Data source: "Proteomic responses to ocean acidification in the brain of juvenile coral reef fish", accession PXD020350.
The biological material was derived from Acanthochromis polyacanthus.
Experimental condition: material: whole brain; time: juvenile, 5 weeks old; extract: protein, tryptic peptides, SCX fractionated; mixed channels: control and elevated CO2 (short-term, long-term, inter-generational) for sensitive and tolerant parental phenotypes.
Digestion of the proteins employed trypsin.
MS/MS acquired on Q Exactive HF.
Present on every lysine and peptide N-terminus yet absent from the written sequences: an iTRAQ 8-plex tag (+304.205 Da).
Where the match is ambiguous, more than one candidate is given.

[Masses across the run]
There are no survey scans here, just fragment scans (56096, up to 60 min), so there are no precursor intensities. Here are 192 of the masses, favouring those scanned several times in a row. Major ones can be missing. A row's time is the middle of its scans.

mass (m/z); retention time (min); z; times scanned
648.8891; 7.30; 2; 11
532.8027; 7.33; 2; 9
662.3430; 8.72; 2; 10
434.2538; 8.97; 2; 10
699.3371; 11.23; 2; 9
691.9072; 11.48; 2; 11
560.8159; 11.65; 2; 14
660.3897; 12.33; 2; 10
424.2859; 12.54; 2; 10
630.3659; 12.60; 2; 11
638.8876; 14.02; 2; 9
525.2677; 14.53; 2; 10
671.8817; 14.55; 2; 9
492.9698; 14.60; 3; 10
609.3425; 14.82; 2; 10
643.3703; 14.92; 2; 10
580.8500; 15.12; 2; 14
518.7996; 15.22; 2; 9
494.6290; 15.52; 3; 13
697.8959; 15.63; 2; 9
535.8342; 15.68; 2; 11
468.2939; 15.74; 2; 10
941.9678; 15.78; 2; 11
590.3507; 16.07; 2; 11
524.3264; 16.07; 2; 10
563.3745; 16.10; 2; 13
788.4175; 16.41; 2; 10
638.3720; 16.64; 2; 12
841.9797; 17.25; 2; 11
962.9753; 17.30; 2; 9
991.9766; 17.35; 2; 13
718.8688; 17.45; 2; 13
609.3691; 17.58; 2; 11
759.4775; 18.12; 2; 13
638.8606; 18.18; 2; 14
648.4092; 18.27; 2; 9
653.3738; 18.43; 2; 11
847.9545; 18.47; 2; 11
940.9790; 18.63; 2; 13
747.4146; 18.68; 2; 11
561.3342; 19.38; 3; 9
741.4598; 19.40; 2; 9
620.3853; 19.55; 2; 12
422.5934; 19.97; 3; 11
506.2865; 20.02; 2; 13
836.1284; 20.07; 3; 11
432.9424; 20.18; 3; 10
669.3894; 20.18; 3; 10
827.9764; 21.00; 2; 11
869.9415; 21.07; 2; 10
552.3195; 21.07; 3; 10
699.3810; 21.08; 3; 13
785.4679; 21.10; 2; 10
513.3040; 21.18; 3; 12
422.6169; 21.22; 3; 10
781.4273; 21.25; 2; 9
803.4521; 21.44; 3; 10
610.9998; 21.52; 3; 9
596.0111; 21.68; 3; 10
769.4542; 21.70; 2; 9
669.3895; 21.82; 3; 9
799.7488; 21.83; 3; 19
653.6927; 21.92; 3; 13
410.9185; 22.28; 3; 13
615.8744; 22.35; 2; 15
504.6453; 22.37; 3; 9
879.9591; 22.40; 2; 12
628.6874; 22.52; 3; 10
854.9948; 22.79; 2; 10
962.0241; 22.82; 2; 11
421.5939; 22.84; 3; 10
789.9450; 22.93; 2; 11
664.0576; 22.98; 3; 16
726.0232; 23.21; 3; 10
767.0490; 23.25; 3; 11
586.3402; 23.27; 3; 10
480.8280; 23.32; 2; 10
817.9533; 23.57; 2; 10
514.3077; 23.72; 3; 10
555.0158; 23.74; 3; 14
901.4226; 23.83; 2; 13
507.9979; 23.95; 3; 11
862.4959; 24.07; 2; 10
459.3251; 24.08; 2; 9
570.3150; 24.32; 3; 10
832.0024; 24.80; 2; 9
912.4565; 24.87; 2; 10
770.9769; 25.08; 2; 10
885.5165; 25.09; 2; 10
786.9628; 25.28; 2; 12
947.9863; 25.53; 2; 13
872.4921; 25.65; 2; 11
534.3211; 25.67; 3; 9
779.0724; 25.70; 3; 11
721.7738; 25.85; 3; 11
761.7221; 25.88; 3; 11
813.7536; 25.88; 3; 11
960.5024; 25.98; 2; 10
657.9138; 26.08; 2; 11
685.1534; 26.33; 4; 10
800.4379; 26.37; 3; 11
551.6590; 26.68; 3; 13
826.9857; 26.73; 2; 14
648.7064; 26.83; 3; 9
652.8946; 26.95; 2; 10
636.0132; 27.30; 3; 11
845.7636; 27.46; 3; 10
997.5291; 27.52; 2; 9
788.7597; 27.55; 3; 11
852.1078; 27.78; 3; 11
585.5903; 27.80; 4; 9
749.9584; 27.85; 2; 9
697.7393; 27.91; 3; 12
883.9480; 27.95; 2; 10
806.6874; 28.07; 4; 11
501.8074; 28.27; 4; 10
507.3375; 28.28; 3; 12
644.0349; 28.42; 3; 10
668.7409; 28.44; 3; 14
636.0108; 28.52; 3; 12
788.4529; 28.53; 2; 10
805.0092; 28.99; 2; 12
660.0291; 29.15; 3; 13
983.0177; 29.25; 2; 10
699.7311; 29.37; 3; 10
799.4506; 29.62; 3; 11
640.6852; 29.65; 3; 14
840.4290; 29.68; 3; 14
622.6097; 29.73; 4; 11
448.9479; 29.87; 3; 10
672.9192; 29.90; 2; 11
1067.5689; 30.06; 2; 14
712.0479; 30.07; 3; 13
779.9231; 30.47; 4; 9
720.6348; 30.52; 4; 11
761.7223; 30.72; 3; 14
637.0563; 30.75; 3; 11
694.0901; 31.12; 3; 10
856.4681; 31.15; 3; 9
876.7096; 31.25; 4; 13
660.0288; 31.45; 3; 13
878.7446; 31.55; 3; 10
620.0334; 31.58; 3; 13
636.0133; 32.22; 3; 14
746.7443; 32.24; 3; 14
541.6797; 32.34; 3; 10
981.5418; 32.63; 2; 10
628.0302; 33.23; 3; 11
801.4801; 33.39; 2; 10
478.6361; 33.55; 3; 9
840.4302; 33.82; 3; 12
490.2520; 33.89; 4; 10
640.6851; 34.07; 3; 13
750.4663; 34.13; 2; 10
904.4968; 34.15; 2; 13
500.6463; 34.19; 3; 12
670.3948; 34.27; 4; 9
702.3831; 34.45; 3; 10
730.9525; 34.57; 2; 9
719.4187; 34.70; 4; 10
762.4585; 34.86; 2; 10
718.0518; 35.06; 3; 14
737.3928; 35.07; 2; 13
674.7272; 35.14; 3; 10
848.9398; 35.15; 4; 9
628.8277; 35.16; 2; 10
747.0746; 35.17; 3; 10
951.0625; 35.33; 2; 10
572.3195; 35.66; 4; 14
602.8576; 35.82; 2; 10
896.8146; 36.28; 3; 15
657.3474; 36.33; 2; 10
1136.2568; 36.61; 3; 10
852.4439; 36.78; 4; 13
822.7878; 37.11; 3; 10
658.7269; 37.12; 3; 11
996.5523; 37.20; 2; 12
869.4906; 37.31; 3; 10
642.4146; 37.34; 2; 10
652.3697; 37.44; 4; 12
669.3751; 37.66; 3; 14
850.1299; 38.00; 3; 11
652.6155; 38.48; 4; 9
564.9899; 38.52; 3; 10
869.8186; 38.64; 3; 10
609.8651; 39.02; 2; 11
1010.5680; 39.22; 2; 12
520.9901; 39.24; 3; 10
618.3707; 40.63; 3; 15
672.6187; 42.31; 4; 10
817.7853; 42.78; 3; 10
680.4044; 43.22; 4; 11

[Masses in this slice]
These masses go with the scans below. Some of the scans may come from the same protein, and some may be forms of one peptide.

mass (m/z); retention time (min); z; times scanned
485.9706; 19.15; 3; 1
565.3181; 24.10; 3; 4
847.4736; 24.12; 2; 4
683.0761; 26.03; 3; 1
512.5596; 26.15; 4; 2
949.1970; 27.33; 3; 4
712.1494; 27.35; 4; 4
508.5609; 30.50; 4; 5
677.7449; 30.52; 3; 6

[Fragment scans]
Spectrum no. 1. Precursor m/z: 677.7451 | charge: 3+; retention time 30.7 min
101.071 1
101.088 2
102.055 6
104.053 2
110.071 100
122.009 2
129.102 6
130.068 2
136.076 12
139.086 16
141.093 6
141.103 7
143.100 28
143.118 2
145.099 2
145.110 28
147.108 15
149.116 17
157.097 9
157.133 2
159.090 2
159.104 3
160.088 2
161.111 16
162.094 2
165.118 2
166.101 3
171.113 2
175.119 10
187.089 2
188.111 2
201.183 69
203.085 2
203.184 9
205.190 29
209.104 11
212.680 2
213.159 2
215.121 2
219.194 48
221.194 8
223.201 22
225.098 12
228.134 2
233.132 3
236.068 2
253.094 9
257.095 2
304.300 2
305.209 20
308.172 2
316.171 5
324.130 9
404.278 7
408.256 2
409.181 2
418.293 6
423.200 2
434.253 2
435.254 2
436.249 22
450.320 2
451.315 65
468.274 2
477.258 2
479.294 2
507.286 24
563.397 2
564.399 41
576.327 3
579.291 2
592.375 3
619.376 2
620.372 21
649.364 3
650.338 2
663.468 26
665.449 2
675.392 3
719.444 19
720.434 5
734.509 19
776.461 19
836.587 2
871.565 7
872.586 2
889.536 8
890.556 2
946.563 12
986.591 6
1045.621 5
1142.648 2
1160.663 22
Interpretation: MALVGLGVDHAVLK, 99%
Identified fragments:
104.053,imm M
110.071,imm H
129.102,int(VG-CO)
143.118,int(GL-CO)
157.097,int(VG)
171.113,int(GL)
209.104,int(HA)
213.159,int(LV)
225.098,int(DH-CO)
228.134,int(GLG)
253.094,int(DH)
305.209,whole tag
308.172,int(HAV)
324.130,int(DHA)
408.256,a1
409.181,int(GVDH)
423.200,int(VDHA)
436.249,b1
451.315,y1
479.294,a2
507.286,b2
564.399,y2
592.375,a3
619.376,y9-H2O²⁺
620.372,b3
649.364,b10²⁺
663.468,y3
719.444,b4
734.509,y4
776.461,b5
871.565,y5
889.536,b6
946.563,b7
986.591,y6
1045.621,b8
1142.648,b9-H2O
1160.663,b9

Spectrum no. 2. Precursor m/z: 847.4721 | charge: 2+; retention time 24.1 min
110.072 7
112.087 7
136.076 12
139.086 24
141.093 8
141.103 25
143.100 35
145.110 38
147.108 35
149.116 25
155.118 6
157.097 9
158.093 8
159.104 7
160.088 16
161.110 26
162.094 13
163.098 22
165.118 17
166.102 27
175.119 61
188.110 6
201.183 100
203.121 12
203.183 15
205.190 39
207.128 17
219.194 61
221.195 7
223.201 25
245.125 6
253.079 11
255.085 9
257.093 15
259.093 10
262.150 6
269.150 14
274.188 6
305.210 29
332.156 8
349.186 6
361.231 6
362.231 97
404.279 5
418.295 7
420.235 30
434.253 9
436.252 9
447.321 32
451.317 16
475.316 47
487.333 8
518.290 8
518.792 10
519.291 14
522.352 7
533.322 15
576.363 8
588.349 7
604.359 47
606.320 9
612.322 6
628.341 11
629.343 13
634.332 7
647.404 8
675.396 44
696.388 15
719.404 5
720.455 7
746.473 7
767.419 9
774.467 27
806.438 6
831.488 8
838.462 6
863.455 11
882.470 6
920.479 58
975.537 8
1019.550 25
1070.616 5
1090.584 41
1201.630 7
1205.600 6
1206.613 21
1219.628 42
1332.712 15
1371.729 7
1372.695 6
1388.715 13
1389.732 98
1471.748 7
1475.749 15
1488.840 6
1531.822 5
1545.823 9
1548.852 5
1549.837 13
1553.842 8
Interpretation: GIEAVGGSLSVASSR, 99%
Identified fragments:
112.087,imm R-NH3
158.093,y1-NH3
175.119,y1
245.125,y2-NH3
262.150,y2
305.210,whole tag
332.156,y3-NH3
349.186,y3
362.231,b1
447.321,a2
475.316,b2
519.291,y5
576.363,a3
604.359,b3
606.320,y6
647.404,a4
675.396,b4
719.404,y7
746.473,a5
774.467,b5
806.438,y8
831.488,b6
838.462,parent-H2O²⁺
863.455,y9
920.479,y10
975.537,b8
1019.550,y11
1070.616,b9-H2O
1090.584,y12
1201.630,y13-H2O
1219.628,y13
1332.712,y14

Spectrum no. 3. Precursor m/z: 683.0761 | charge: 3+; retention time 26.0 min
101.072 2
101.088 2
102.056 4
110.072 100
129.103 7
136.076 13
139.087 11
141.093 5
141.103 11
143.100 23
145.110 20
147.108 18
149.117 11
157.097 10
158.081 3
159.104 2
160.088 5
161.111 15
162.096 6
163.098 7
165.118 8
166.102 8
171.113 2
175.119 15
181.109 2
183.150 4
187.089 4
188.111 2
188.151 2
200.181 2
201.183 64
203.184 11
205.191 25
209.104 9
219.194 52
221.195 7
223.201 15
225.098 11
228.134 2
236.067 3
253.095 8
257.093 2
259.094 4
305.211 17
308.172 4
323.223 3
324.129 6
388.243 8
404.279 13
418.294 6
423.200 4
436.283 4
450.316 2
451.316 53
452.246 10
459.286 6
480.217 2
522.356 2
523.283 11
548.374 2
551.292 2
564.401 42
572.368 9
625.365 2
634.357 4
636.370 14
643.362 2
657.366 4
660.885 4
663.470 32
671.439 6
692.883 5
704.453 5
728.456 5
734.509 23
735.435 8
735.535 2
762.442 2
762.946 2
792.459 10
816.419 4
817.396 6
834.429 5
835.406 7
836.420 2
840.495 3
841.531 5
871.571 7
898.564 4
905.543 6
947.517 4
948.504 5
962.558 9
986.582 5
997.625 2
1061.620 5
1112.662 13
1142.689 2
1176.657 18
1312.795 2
Against scan 1, this peptide measures about 15.99 Da heavier. Recurring here: scan 1's y1, y2, y3, y4, y5 and y6. Shifted by that mass: scan 1's b1 to 452.246, b2 to 523.283, b3 to 636.370, b4 to 735.435, b5 to 792.459.
Interpretation: M(ox)ALVGLGVDHAVLK, 99%
Identified fragments:
110.072,imm H
228.134,int(GLG)
305.211,whole tag
308.172,int(HAV)
324.129,int(DHA)
423.200,int(VDHA)
436.283,y5²⁺
451.316,y1
452.246,b1
459.286,b2-CH4SO
523.283,b2
564.401,y2
572.368,b3-CH4SO
636.370,b3
657.366,b10²⁺
663.470,y3
671.439,b4-CH4SO
692.883,b11²⁺
728.456,b5-CH4SO
734.509,y4
735.435,b4
792.459,b5
871.571,y5
898.564,b7-CH4SO
905.543,b6
962.558,b7
986.582,y6
1061.620,b8
1112.662,b9-CH4SO
1142.689,y8
1176.657,b9
1312.795,y10

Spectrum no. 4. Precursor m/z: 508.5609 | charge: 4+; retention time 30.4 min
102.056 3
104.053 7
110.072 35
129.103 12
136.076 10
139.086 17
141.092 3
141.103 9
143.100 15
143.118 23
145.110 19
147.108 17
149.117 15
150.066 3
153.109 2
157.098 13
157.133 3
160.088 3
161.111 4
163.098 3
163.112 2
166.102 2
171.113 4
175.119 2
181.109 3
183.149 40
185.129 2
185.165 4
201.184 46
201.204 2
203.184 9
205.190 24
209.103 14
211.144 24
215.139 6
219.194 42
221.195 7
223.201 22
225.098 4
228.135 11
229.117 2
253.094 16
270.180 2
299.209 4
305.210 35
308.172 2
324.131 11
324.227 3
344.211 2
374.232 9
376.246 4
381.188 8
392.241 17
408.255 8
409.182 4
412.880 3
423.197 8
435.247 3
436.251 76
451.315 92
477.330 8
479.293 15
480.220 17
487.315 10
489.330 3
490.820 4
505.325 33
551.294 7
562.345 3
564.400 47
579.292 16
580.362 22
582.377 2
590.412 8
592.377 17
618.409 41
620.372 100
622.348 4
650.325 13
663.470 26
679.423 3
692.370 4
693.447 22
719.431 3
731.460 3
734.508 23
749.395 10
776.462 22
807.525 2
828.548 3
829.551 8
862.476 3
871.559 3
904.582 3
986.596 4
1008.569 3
Same neutral mass as scan 1, in a different charge state and at about the same time. The peaks in common include that scan's b4, b5, y1, y2, y3, y4, y5 and y6.
Interpretation: MALVGLGVDHAVLK, 99%
Identified fragments:
104.053,imm M
110.072,imm H
228.135,int(GLG)
270.180,int(LVG)
305.210,whole tag
308.172,int(HAV)
324.131,int(DHA)
408.255,a1
409.182,int(GVDH)
423.197,int(VDHA)
436.251,b1
451.315,y1
479.293,a2
564.400,y2
592.377,a3
620.372,b3
663.470,y3
719.431,b4
734.508,y4
776.462,b5
871.559,y5
986.596,y6

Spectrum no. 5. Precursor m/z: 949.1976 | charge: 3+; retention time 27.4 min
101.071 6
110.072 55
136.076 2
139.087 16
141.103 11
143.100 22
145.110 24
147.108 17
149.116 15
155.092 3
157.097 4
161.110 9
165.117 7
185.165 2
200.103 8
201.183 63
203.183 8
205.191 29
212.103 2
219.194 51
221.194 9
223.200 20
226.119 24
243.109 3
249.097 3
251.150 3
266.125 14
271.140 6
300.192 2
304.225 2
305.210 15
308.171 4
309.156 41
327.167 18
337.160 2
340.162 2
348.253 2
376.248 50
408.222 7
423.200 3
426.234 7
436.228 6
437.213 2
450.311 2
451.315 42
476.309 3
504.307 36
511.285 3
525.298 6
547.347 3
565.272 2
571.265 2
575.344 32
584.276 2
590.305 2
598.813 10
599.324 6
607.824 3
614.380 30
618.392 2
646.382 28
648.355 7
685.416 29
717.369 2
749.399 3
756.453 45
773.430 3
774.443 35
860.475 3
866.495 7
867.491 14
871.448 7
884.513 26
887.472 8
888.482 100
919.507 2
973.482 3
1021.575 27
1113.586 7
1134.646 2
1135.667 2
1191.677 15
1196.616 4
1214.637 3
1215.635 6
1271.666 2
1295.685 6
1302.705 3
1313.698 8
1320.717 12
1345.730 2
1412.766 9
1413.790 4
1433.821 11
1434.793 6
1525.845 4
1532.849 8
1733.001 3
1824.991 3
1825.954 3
Interpretation: AQAAQNPQTVVIEGLHQAAYK, 99%
Identified fragments:
101.071,imm Q
110.072,imm H
136.076,imm Y
200.103,int(QA)
212.103,int(NP)
226.119,int(PQ)
243.109,int(QN)
251.150,int(LH)
266.125,int(HQ)
271.140,int(QAA)
300.192,int(TVV)
305.210,whole tag
308.171,int(GLH)
309.156,int(PQT-H2O)
327.167,int(PQT)
337.160,int(HQA)
340.162,int(QNP)
348.253,a1
376.248,b1
426.234,int(PQTV)
436.228,int(GLHQ)
437.213,int(EGLH)
451.315,y1
476.309,a2
504.307,b2
511.285,y6²⁺
525.298,int(PQTVV)
547.347,a3
575.344,b3
614.380,y2
646.382,b4
685.416,y3
756.453,y4
774.443,b5
867.491,y5-NH3
871.448,b6-NH3
884.513,y5
888.482,b6
1021.575,y6
1113.586,b8
1134.646,y7
1191.677,y8
1196.616,b9-H2O
1214.637,b9
1295.685,b10-H2O
1302.705,y9-H2O
1313.698,b10
1320.717,y9
1412.766,b11
1433.821,y10
1525.845,b12
1532.849,y11
1733.001,y13
1824.991,b15

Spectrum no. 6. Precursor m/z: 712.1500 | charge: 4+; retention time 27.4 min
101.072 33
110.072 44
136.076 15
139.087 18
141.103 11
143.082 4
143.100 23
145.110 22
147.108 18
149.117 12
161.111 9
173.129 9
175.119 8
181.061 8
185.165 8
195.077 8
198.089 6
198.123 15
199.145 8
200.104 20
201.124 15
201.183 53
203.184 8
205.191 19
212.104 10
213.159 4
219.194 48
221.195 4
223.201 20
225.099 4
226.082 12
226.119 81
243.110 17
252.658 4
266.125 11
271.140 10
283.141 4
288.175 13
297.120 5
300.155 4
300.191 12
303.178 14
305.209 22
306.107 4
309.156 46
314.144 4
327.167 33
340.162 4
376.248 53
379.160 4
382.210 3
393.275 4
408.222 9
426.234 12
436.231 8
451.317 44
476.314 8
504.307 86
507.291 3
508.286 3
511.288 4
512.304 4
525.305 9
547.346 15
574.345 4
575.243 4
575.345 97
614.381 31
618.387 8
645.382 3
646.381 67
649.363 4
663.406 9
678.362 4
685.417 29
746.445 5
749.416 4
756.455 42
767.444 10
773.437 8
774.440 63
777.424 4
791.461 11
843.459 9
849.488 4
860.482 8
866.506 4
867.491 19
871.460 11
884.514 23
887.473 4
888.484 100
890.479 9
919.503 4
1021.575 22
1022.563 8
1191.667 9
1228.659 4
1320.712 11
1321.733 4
Same neutral mass as scan 5, at another charge and at about the same time. Recurring here: that scan's y2, y3, y4, y5, y6, y6²⁺, y8 and y9.
Interpretation: AQAAQNPQTVVIEGLHQAAYK, 99%
Identified fragments:
101.072,imm Q
110.072,imm H
136.076,imm Y
143.082,int(AA)
173.129,int(TV-CO)
185.165,int(VI-CO)
198.123,int(PQ-CO)
199.145,int(VV)
200.104,int(QA)
201.124,int(TV)
212.104,int(NP)
213.159,int(VI)
226.119,int(PQ)
243.110,int(QN)
266.125,int(HQ)
271.140,int(QAA)
300.155,int(IEG)
300.191,int(TVV)
305.209,whole tag
309.156,int(PQT-H2O)
314.144,int(AQN)
327.167,int(PQT)
340.162,int(QNP)
376.248,b1
426.234,int(PQTV)
436.231,int(GLHQ)
451.317,y1
476.314,a2
504.307,b2
511.288,y6²⁺
525.305,int(PQTVV)
547.346,a3
575.345,b3
614.381,y2
618.387,a4
646.381,b4
685.417,y3
746.445,a5
756.455,y4
774.440,b5
860.482,a6
867.491,y5-NH3
871.460,b6-NH3
884.514,y5
888.484,b6
1021.575,y6
1191.667,y8
1320.712,y9

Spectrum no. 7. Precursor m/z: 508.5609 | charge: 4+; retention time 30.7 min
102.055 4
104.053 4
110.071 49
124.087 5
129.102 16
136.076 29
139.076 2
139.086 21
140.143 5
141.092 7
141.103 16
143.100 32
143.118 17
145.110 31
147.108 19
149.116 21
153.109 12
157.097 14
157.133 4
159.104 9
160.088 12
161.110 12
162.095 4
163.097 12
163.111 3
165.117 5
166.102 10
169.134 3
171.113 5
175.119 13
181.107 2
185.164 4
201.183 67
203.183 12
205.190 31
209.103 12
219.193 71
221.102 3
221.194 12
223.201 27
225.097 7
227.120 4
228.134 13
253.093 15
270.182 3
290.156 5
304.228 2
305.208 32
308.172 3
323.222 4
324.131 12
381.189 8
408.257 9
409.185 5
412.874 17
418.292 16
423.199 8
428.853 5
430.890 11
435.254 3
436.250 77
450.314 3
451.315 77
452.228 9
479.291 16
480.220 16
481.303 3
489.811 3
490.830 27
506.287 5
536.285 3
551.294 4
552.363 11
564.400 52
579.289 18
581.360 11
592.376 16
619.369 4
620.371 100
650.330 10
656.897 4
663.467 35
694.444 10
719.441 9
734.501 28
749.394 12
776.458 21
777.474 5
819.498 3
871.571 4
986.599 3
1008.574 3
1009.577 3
Same precursor as scan 4 and at about the same time. The peaks in common include scan 4's b4, b5, y1, y2, y3, y4, y5 and y6.
Interpretation: MALVGLGVDHAVLK, 99%
Identified fragments:
104.053,imm M
110.071,imm H
228.134,int(GLG)
270.182,int(LVG)
308.172,int(HAV)
324.131,int(DHA)
408.257,a1
423.199,int(VDHA)
436.250,b1
451.315,y1
479.291,a2
564.400,y2
592.376,a3
620.371,b3
656.897,y10²⁺
663.467,y3
719.441,b4
734.501,y4
776.458,b5
871.571,y5
986.599,y6

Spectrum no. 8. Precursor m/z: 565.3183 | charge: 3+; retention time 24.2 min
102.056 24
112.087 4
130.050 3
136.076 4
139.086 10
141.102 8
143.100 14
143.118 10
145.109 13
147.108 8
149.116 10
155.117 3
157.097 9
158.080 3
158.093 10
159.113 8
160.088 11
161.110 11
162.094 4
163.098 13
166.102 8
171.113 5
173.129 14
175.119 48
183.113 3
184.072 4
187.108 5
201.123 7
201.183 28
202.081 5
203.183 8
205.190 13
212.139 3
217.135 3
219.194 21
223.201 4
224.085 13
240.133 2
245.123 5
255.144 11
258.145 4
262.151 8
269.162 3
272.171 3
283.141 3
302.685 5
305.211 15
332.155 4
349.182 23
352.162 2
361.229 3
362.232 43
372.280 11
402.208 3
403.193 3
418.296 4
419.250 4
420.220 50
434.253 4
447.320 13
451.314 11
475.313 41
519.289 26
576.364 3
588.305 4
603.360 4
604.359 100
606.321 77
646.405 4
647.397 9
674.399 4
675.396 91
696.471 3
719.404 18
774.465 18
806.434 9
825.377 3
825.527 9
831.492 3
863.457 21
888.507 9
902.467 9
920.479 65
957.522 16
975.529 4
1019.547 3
Same neutral mass as scan 2, at another charge and at about the same time. The peaks in common include scan 2's y3, y5, y6, y7, y8, y9, y10 and y11.
Interpretation: GIEAVGGSLSVASSR, 99%
Identified fragments:
102.056,imm E
112.087,imm R-NH3
143.118,int(AV-CO)
157.097,int(VG)
158.093,y1-NH3
159.113,int(SV-CO)
171.113,int(AV)
173.129,int(SL-CO)
175.119,y1
183.113,int(SL-H2O)
184.072,int(GGS-H2O)
187.108,int(SV)
201.123,int(SL)
202.081,int(GGS)
240.133,int(GSL-H2O)
245.123,y2-NH3
258.145,int(GSL)
262.151,y2
305.211,whole tag
332.155,y3-NH3
349.182,y3
362.232,b1
402.208,y4-H2O
403.193,y4-NH3
420.220,y4
447.320,a2
475.313,b2
519.289,y5
576.364,a3
588.305,y6-H2O
604.359,b3
606.321,y6
647.397,a4
675.396,b4
719.404,y7
774.465,b5
806.434,y8
831.492,b6
863.457,y9
888.507,b7
902.467,y10-H2O
920.479,y10
957.522,b8-H2O
1019.547,y11

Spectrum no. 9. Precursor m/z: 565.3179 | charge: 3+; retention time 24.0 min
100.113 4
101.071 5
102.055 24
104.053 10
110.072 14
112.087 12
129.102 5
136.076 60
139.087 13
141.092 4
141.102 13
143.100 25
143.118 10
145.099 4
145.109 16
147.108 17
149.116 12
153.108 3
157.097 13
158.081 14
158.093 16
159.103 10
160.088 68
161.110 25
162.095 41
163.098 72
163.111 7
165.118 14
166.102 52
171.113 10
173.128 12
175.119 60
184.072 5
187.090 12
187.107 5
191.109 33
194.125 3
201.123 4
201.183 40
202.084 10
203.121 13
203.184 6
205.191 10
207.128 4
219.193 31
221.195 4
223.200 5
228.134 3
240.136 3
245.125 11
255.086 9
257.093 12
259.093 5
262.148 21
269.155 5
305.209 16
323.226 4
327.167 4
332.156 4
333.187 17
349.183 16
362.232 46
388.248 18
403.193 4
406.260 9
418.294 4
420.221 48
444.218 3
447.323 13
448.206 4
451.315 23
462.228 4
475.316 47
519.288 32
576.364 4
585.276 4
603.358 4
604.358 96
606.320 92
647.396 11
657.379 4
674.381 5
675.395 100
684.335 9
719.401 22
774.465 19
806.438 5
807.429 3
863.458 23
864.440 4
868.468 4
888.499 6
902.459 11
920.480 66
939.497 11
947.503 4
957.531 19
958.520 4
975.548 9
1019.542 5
Same precursor as scan 8 and at about the same time. The peaks in common include that scan's y4, y5, y6, y7, y8, y9, y10 and y11.
Interpretation: GIEAVGGSLSVASSR, 99%
Identified fragments:
102.055,imm E
112.087,imm R-NH3
129.102,int(VG-CO)
143.118,int(AV-CO)
157.097,int(VG)
158.093,y1-NH3
171.113,int(AV)
173.128,int(SL-CO)
175.119,y1
184.072,int(GGS-H2O)
187.107,int(SV)
201.123,int(SL)
202.084,int(GGS)
228.134,int(AVG)
245.125,y2-NH3
262.148,y2
305.209,whole tag
332.156,y3-NH3
349.183,y3
362.232,b1
403.193,y4-NH3
420.221,y4
447.323,a2
475.316,b2
519.288,y5
576.364,a3
604.358,b3
606.320,y6
657.379,b4-H2O
675.395,b4
719.401,y7
774.465,b5
806.438,y8
863.458,y9
888.499,b7
902.459,y10-H2O
920.480,y10
957.531,b8-H2O
975.548,b8
1019.542,y11

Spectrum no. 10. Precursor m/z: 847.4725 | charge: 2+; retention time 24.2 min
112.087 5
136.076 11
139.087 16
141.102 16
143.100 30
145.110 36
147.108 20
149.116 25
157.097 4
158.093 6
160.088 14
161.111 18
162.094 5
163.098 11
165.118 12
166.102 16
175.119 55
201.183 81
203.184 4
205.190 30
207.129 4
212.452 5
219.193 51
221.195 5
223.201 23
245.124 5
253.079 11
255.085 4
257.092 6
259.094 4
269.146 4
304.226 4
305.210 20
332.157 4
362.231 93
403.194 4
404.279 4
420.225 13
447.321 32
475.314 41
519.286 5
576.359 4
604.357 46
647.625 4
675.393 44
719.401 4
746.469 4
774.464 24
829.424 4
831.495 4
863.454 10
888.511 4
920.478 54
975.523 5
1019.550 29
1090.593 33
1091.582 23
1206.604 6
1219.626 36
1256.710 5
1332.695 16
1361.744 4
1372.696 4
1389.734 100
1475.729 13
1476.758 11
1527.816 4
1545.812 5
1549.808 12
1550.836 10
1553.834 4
The same precursor as scan 2 and at about the same time. Shared peaks include that scan's y5, y7, y9, y10, y11, y12, y13 and y14.
Interpretation: GIEAVGGSLSVASSR, 99%
Identified fragments:
112.087,imm R-NH3
157.097,int(VG)
158.093,y1-NH3
175.119,y1
245.124,y2-NH3
305.210,whole tag
332.157,y3-NH3
362.231,b1
403.194,y4-NH3
420.225,y4
447.321,a2
475.314,b2
519.286,y5
576.359,a3
604.357,b3
675.393,b4
719.401,y7
746.469,a5
774.464,b5
831.495,b6
863.454,y9
888.511,b7
920.478,y10
975.523,b8
1019.550,y11
1090.593,y12
1219.626,y13
1256.710,b11-H2O
1332.695,y14

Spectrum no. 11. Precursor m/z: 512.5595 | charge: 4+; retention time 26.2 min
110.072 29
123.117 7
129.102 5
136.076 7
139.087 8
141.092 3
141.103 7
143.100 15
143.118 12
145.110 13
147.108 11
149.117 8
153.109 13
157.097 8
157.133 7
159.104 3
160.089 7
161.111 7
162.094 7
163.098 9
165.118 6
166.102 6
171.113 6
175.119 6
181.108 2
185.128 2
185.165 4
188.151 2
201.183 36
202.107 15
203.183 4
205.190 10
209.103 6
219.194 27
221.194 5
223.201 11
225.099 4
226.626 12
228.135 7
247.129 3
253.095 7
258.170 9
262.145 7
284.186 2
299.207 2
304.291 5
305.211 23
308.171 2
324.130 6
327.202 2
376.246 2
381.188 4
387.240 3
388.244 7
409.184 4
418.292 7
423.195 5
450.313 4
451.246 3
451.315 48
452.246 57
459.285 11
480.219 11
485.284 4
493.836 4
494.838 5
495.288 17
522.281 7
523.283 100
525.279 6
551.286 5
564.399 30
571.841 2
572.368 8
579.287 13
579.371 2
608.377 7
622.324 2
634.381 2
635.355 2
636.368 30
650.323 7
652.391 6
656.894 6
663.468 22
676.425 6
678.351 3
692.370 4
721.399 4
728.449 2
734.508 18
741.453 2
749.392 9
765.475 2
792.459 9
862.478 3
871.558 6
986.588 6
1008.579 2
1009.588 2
Same neutral mass as scan 3, at another charge and at about the same time. The peaks in common include that scan's b3, b5, y1, y2, y3, y4, y5 and y6.
Interpretation: M(ox)ALVGLGVDHAVLK, 99%
Identified fragments:
110.072,imm H
129.102,int(VG-CO)
143.118,int(GL-CO)
157.097,int(VG)
157.133,int(AL-CO)
171.113,int(GL)
181.108,int(HA-CO)
185.128,int(AL)
209.103,int(HA)
228.135,int(GLG)
305.211,whole tag
308.171,int(HAV)
324.130,int(DHA)
327.202,int(VGLG)
409.184,int(GVDH)
423.195,int(VDHA)
451.315,y1
452.246,b1
459.285,b2-CH4SO
485.284,y6-NH3²⁺
495.288,a2
523.283,b2
564.399,y2
571.841,y8²⁺
572.368,b3-CH4SO
608.377,a3
636.368,b3
656.894,y10²⁺
663.468,y3
734.508,y4
792.459,b5
871.558,y5
986.588,y6

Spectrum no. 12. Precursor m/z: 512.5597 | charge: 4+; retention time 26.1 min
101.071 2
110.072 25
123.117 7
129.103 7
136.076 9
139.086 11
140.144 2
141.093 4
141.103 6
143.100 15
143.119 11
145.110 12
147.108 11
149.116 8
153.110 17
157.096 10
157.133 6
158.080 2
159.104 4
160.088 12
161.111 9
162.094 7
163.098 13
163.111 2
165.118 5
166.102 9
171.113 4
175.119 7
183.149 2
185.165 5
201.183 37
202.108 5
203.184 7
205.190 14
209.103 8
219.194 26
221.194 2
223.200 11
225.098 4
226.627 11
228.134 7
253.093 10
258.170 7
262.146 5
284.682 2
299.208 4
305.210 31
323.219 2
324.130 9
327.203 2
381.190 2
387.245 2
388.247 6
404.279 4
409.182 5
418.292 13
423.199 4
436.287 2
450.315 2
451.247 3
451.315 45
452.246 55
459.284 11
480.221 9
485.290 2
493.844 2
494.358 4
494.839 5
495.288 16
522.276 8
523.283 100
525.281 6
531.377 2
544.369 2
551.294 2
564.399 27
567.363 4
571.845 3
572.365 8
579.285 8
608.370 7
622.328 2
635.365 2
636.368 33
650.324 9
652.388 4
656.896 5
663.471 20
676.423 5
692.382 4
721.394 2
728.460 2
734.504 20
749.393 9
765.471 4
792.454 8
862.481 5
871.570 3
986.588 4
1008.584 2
Same precursor as scan 11 and at about the same time. The peaks in common include that scan's y1, y2, y3, y4, y5, y6, y8²⁺ and y10²⁺.
Interpretation: M(ox)ALVGLGVDHAVLK, 99%
Identified fragments:
110.072,imm H
228.134,int(GLG)
305.210,whole tag
324.130,int(DHA)
327.203,int(VGLG)
409.182,int(GVDH)
423.199,int(VDHA)
436.287,y5²⁺
451.315,y1
452.246,b1
459.284,b2-CH4SO
485.290,y6-NH3²⁺
495.288,a2
523.283,b2
564.399,y2
571.845,y8²⁺
572.365,b3-CH4SO
608.370,a3
636.368,b3
656.896,y10²⁺
663.471,y3
728.460,b5-CH4SO
734.504,y4
792.454,b5
871.570,y5
986.588,y6

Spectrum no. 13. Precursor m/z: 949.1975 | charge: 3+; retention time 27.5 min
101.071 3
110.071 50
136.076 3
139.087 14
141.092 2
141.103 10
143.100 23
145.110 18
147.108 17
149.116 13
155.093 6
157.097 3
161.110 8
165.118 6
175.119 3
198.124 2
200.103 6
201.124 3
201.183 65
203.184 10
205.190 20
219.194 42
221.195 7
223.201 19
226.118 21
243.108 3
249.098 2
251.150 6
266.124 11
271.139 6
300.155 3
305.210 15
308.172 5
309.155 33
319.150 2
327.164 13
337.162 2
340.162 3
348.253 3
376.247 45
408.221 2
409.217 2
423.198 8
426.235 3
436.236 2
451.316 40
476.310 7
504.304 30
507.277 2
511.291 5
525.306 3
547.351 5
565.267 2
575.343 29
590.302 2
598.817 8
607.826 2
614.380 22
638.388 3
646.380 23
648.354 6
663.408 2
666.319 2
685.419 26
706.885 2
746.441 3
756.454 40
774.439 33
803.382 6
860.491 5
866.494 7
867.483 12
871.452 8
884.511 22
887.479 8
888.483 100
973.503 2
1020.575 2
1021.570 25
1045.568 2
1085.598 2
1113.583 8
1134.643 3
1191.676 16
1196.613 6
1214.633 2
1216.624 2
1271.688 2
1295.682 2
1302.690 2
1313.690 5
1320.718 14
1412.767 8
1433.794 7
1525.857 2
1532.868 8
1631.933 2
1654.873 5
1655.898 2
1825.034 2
Same neutral mass as scan 6, in a different charge state and at about the same time. The peaks in common include scan 6's y2, y3, y4, y5, y6, y6²⁺, y8 and y9.
Interpretation: AQAAQNPQTVVIEGLHQAAYK, 99%
Identified fragments:
101.071,imm Q
110.071,imm H
136.076,imm Y
198.124,int(PQ-CO)
200.103,int(QA)
201.124,int(TV)
226.118,int(PQ)
243.108,int(QN)
251.150,int(LH)
266.124,int(HQ)
271.139,int(QAA)
300.155,int(IEG)
305.210,whole tag
308.172,int(GLH)
309.155,int(PQT-H2O)
327.164,int(PQT)
337.162,int(HQA)
340.162,int(QNP)
348.253,a1
376.247,b1
426.235,int(PQTV)
451.316,y1
476.310,a2
504.304,b2
511.291,y6²⁺
547.351,a3
575.343,b3
614.380,y2
638.388,int(PQTVVI)
646.380,b4
685.419,y3
746.441,a5
756.454,y4
774.439,b5
860.491,a6
867.483,y5-NH3
871.452,b6-NH3
884.511,y5
888.483,b6
1021.570,y6
1045.568,b17²⁺
1085.598,a8
1113.583,b8
1134.643,y7
1191.676,y8
1214.633,b9
1295.682,b10-H2O
1302.690,y9-H2O
1320.718,y9
1412.767,b11
1433.794,y10
1525.857,b12
1532.868,y11
1631.933,y12

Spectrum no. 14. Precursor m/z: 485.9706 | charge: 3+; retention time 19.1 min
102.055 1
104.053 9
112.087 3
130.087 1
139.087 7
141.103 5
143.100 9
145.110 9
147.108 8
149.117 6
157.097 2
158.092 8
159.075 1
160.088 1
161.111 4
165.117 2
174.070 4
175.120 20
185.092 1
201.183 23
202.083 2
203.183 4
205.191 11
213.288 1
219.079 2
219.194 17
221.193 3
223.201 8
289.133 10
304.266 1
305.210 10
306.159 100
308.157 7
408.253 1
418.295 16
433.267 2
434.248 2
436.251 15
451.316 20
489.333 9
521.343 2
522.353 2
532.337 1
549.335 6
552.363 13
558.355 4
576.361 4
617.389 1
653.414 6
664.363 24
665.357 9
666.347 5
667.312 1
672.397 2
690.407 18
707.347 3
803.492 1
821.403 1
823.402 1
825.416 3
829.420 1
Interpretation: LASNLTTK, 99%
Identified fragments:
305.210,whole tag
418.295,b1
451.316,y1
489.333,b2
552.363,y2
558.355,b3-H2O
576.361,b3
653.414,y3
672.397,b4-H2O
690.407,b4
803.492,b5

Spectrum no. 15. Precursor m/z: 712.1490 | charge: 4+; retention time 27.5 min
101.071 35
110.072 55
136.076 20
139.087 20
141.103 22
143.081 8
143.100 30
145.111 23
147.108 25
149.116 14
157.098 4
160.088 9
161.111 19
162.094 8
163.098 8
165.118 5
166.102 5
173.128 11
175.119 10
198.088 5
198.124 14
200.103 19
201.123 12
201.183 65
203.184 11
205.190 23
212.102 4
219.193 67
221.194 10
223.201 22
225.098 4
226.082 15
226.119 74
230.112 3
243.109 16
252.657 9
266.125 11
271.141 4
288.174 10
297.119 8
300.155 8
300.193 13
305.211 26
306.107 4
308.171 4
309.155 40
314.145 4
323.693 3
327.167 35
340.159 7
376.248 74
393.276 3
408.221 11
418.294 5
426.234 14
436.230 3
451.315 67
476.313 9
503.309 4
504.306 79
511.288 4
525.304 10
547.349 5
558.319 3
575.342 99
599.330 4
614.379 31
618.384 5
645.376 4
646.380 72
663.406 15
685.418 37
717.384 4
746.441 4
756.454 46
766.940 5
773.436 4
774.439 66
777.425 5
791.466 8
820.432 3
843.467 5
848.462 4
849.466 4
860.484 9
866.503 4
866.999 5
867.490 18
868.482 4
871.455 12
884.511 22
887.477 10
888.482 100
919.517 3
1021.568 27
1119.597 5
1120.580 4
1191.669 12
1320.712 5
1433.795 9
Same neutral mass as scan 13, at another charge and at about the same time. Recurring here: that scan's y3, y4, y5, y6, y6²⁺, y8, y9 and y10.
Interpretation: AQAAQNPQTVVIEGLHQAAYK, 99%
Identified fragments:
101.071,imm Q
110.072,imm H
136.076,imm Y
143.081,int(AA)
173.128,int(TV-CO)
198.124,int(PQ-CO)
200.103,int(QA)
201.123,int(TV)
212.102,int(NP)
226.119,int(PQ)
230.112,int(QT)
243.109,int(QN)
266.125,int(HQ)
271.141,int(QAA)
300.155,int(IEG)
300.193,int(TVV)
305.211,whole tag
308.171,int(GLH)
309.155,int(PQT-H2O)
314.145,int(AQN)
327.167,int(PQT)
340.159,int(QNP)
376.248,b1
426.234,int(PQTV)
436.230,int(GLHQ)
451.315,y1
476.313,a2
504.306,b2
511.288,y6²⁺
525.304,int(PQTVV)
547.349,a3
558.319,b3-NH3
575.342,b3
614.379,y2
618.384,a4
646.380,b4
685.418,y3
746.441,a5
756.454,y4
766.940,y11²⁺
774.439,b5
860.484,a6
866.999,y13²⁺
867.490,y5-NH3
871.455,b6-NH3
884.511,y5
888.482,b6
1021.568,y6
1191.669,y8
1320.712,y9
1433.795,y10

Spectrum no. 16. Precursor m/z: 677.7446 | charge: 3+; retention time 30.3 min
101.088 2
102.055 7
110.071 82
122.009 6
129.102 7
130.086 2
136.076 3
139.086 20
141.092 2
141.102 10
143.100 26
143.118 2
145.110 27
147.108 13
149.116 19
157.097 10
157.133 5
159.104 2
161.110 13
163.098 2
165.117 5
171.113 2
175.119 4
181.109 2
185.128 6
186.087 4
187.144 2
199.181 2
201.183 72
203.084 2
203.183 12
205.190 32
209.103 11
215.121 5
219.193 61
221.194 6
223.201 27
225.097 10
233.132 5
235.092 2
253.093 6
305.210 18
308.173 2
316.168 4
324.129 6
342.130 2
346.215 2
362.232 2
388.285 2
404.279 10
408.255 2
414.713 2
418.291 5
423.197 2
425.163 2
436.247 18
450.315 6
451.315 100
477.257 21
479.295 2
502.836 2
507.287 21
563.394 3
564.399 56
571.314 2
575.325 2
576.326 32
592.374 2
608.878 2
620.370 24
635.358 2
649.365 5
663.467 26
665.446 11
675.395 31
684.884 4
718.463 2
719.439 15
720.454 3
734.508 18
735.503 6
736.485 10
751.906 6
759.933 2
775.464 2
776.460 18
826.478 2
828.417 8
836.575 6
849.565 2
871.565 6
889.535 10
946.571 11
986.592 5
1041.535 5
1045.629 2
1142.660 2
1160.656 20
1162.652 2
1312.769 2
Same precursor as scan 1 and at about the same time. The peaks in common include that scan's b9, b10²⁺, y1, y2, y3, y4, y5 and y6.
Interpretation: MALVGLGVDHAVLK, 99%
Identified fragments:
110.071,imm H
305.210,whole tag
308.173,int(HAV)
324.129,int(DHA)
408.255,a1
423.197,int(VDHA)
436.247,b1
451.315,y1
479.295,a2
507.287,b2
564.399,y2
592.374,a3
620.370,b3
649.365,b10²⁺
663.467,y3
684.884,b11²⁺
719.439,b4
734.508,y4
776.460,b5
871.565,y5
889.535,b6
946.571,b7
986.592,y6
1045.629,b8
1142.660,b9-H2O
1160.656,b9
1312.769,y10

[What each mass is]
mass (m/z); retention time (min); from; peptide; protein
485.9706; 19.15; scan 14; LASNLTTK; Ubiquinol-cytochrome c reductase core protein 2b (A0A3Q1GZ43)
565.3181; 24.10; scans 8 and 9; GIEAVGGSLSVASSR; Ubiquinol-cytochrome c reductase core protein 2b (A0A3Q1GZ43)
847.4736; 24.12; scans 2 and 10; GIEAVGGSLSVASSR; Ubiquinol-cytochrome c reductase core protein 2b (A0A3Q1GZ43)
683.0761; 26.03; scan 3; M(ox)ALVGLGVDHAVLK; Ubiquinol-cytochrome c reductase core protein 2b (A0A3Q1GZ43)
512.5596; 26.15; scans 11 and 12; M(ox)ALVGLGVDHAVLK; Ubiquinol-cytochrome c reductase core protein 2b (A0A3Q1GZ43)
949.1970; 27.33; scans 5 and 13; AQAAQNPQTVVIEGLHQAAYK; Ubiquinol-cytochrome c reductase core protein 2b (A0A3Q1GZ43)
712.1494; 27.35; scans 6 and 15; AQAAQNPQTVVIEGLHQAAYK; Ubiquinol-cytochrome c reductase core protein 2b (A0A3Q1GZ43)
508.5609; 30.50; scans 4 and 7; MALVGLGVDHAVLK; Ubiquinol-cytochrome c reductase core protein 2b (A0A3Q1GZ43)
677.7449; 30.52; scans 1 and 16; MALVGLGVDHAVLK; Ubiquinol-cytochrome c reductase core protein 2b (A0A3Q1GZ43)

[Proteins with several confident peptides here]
- Scans 1, 2, 3, 4, 5, 6, 7, 8, 9, 10, 11, 12, 13, 14, 15 and 16: 4 peptides of Ubiquinol-cytochrome c reductase core protein 2b (A0A3Q1GZ43). These scans cover residues 80-87, 97-111, 158-178 and 213-226 of its 447 residues.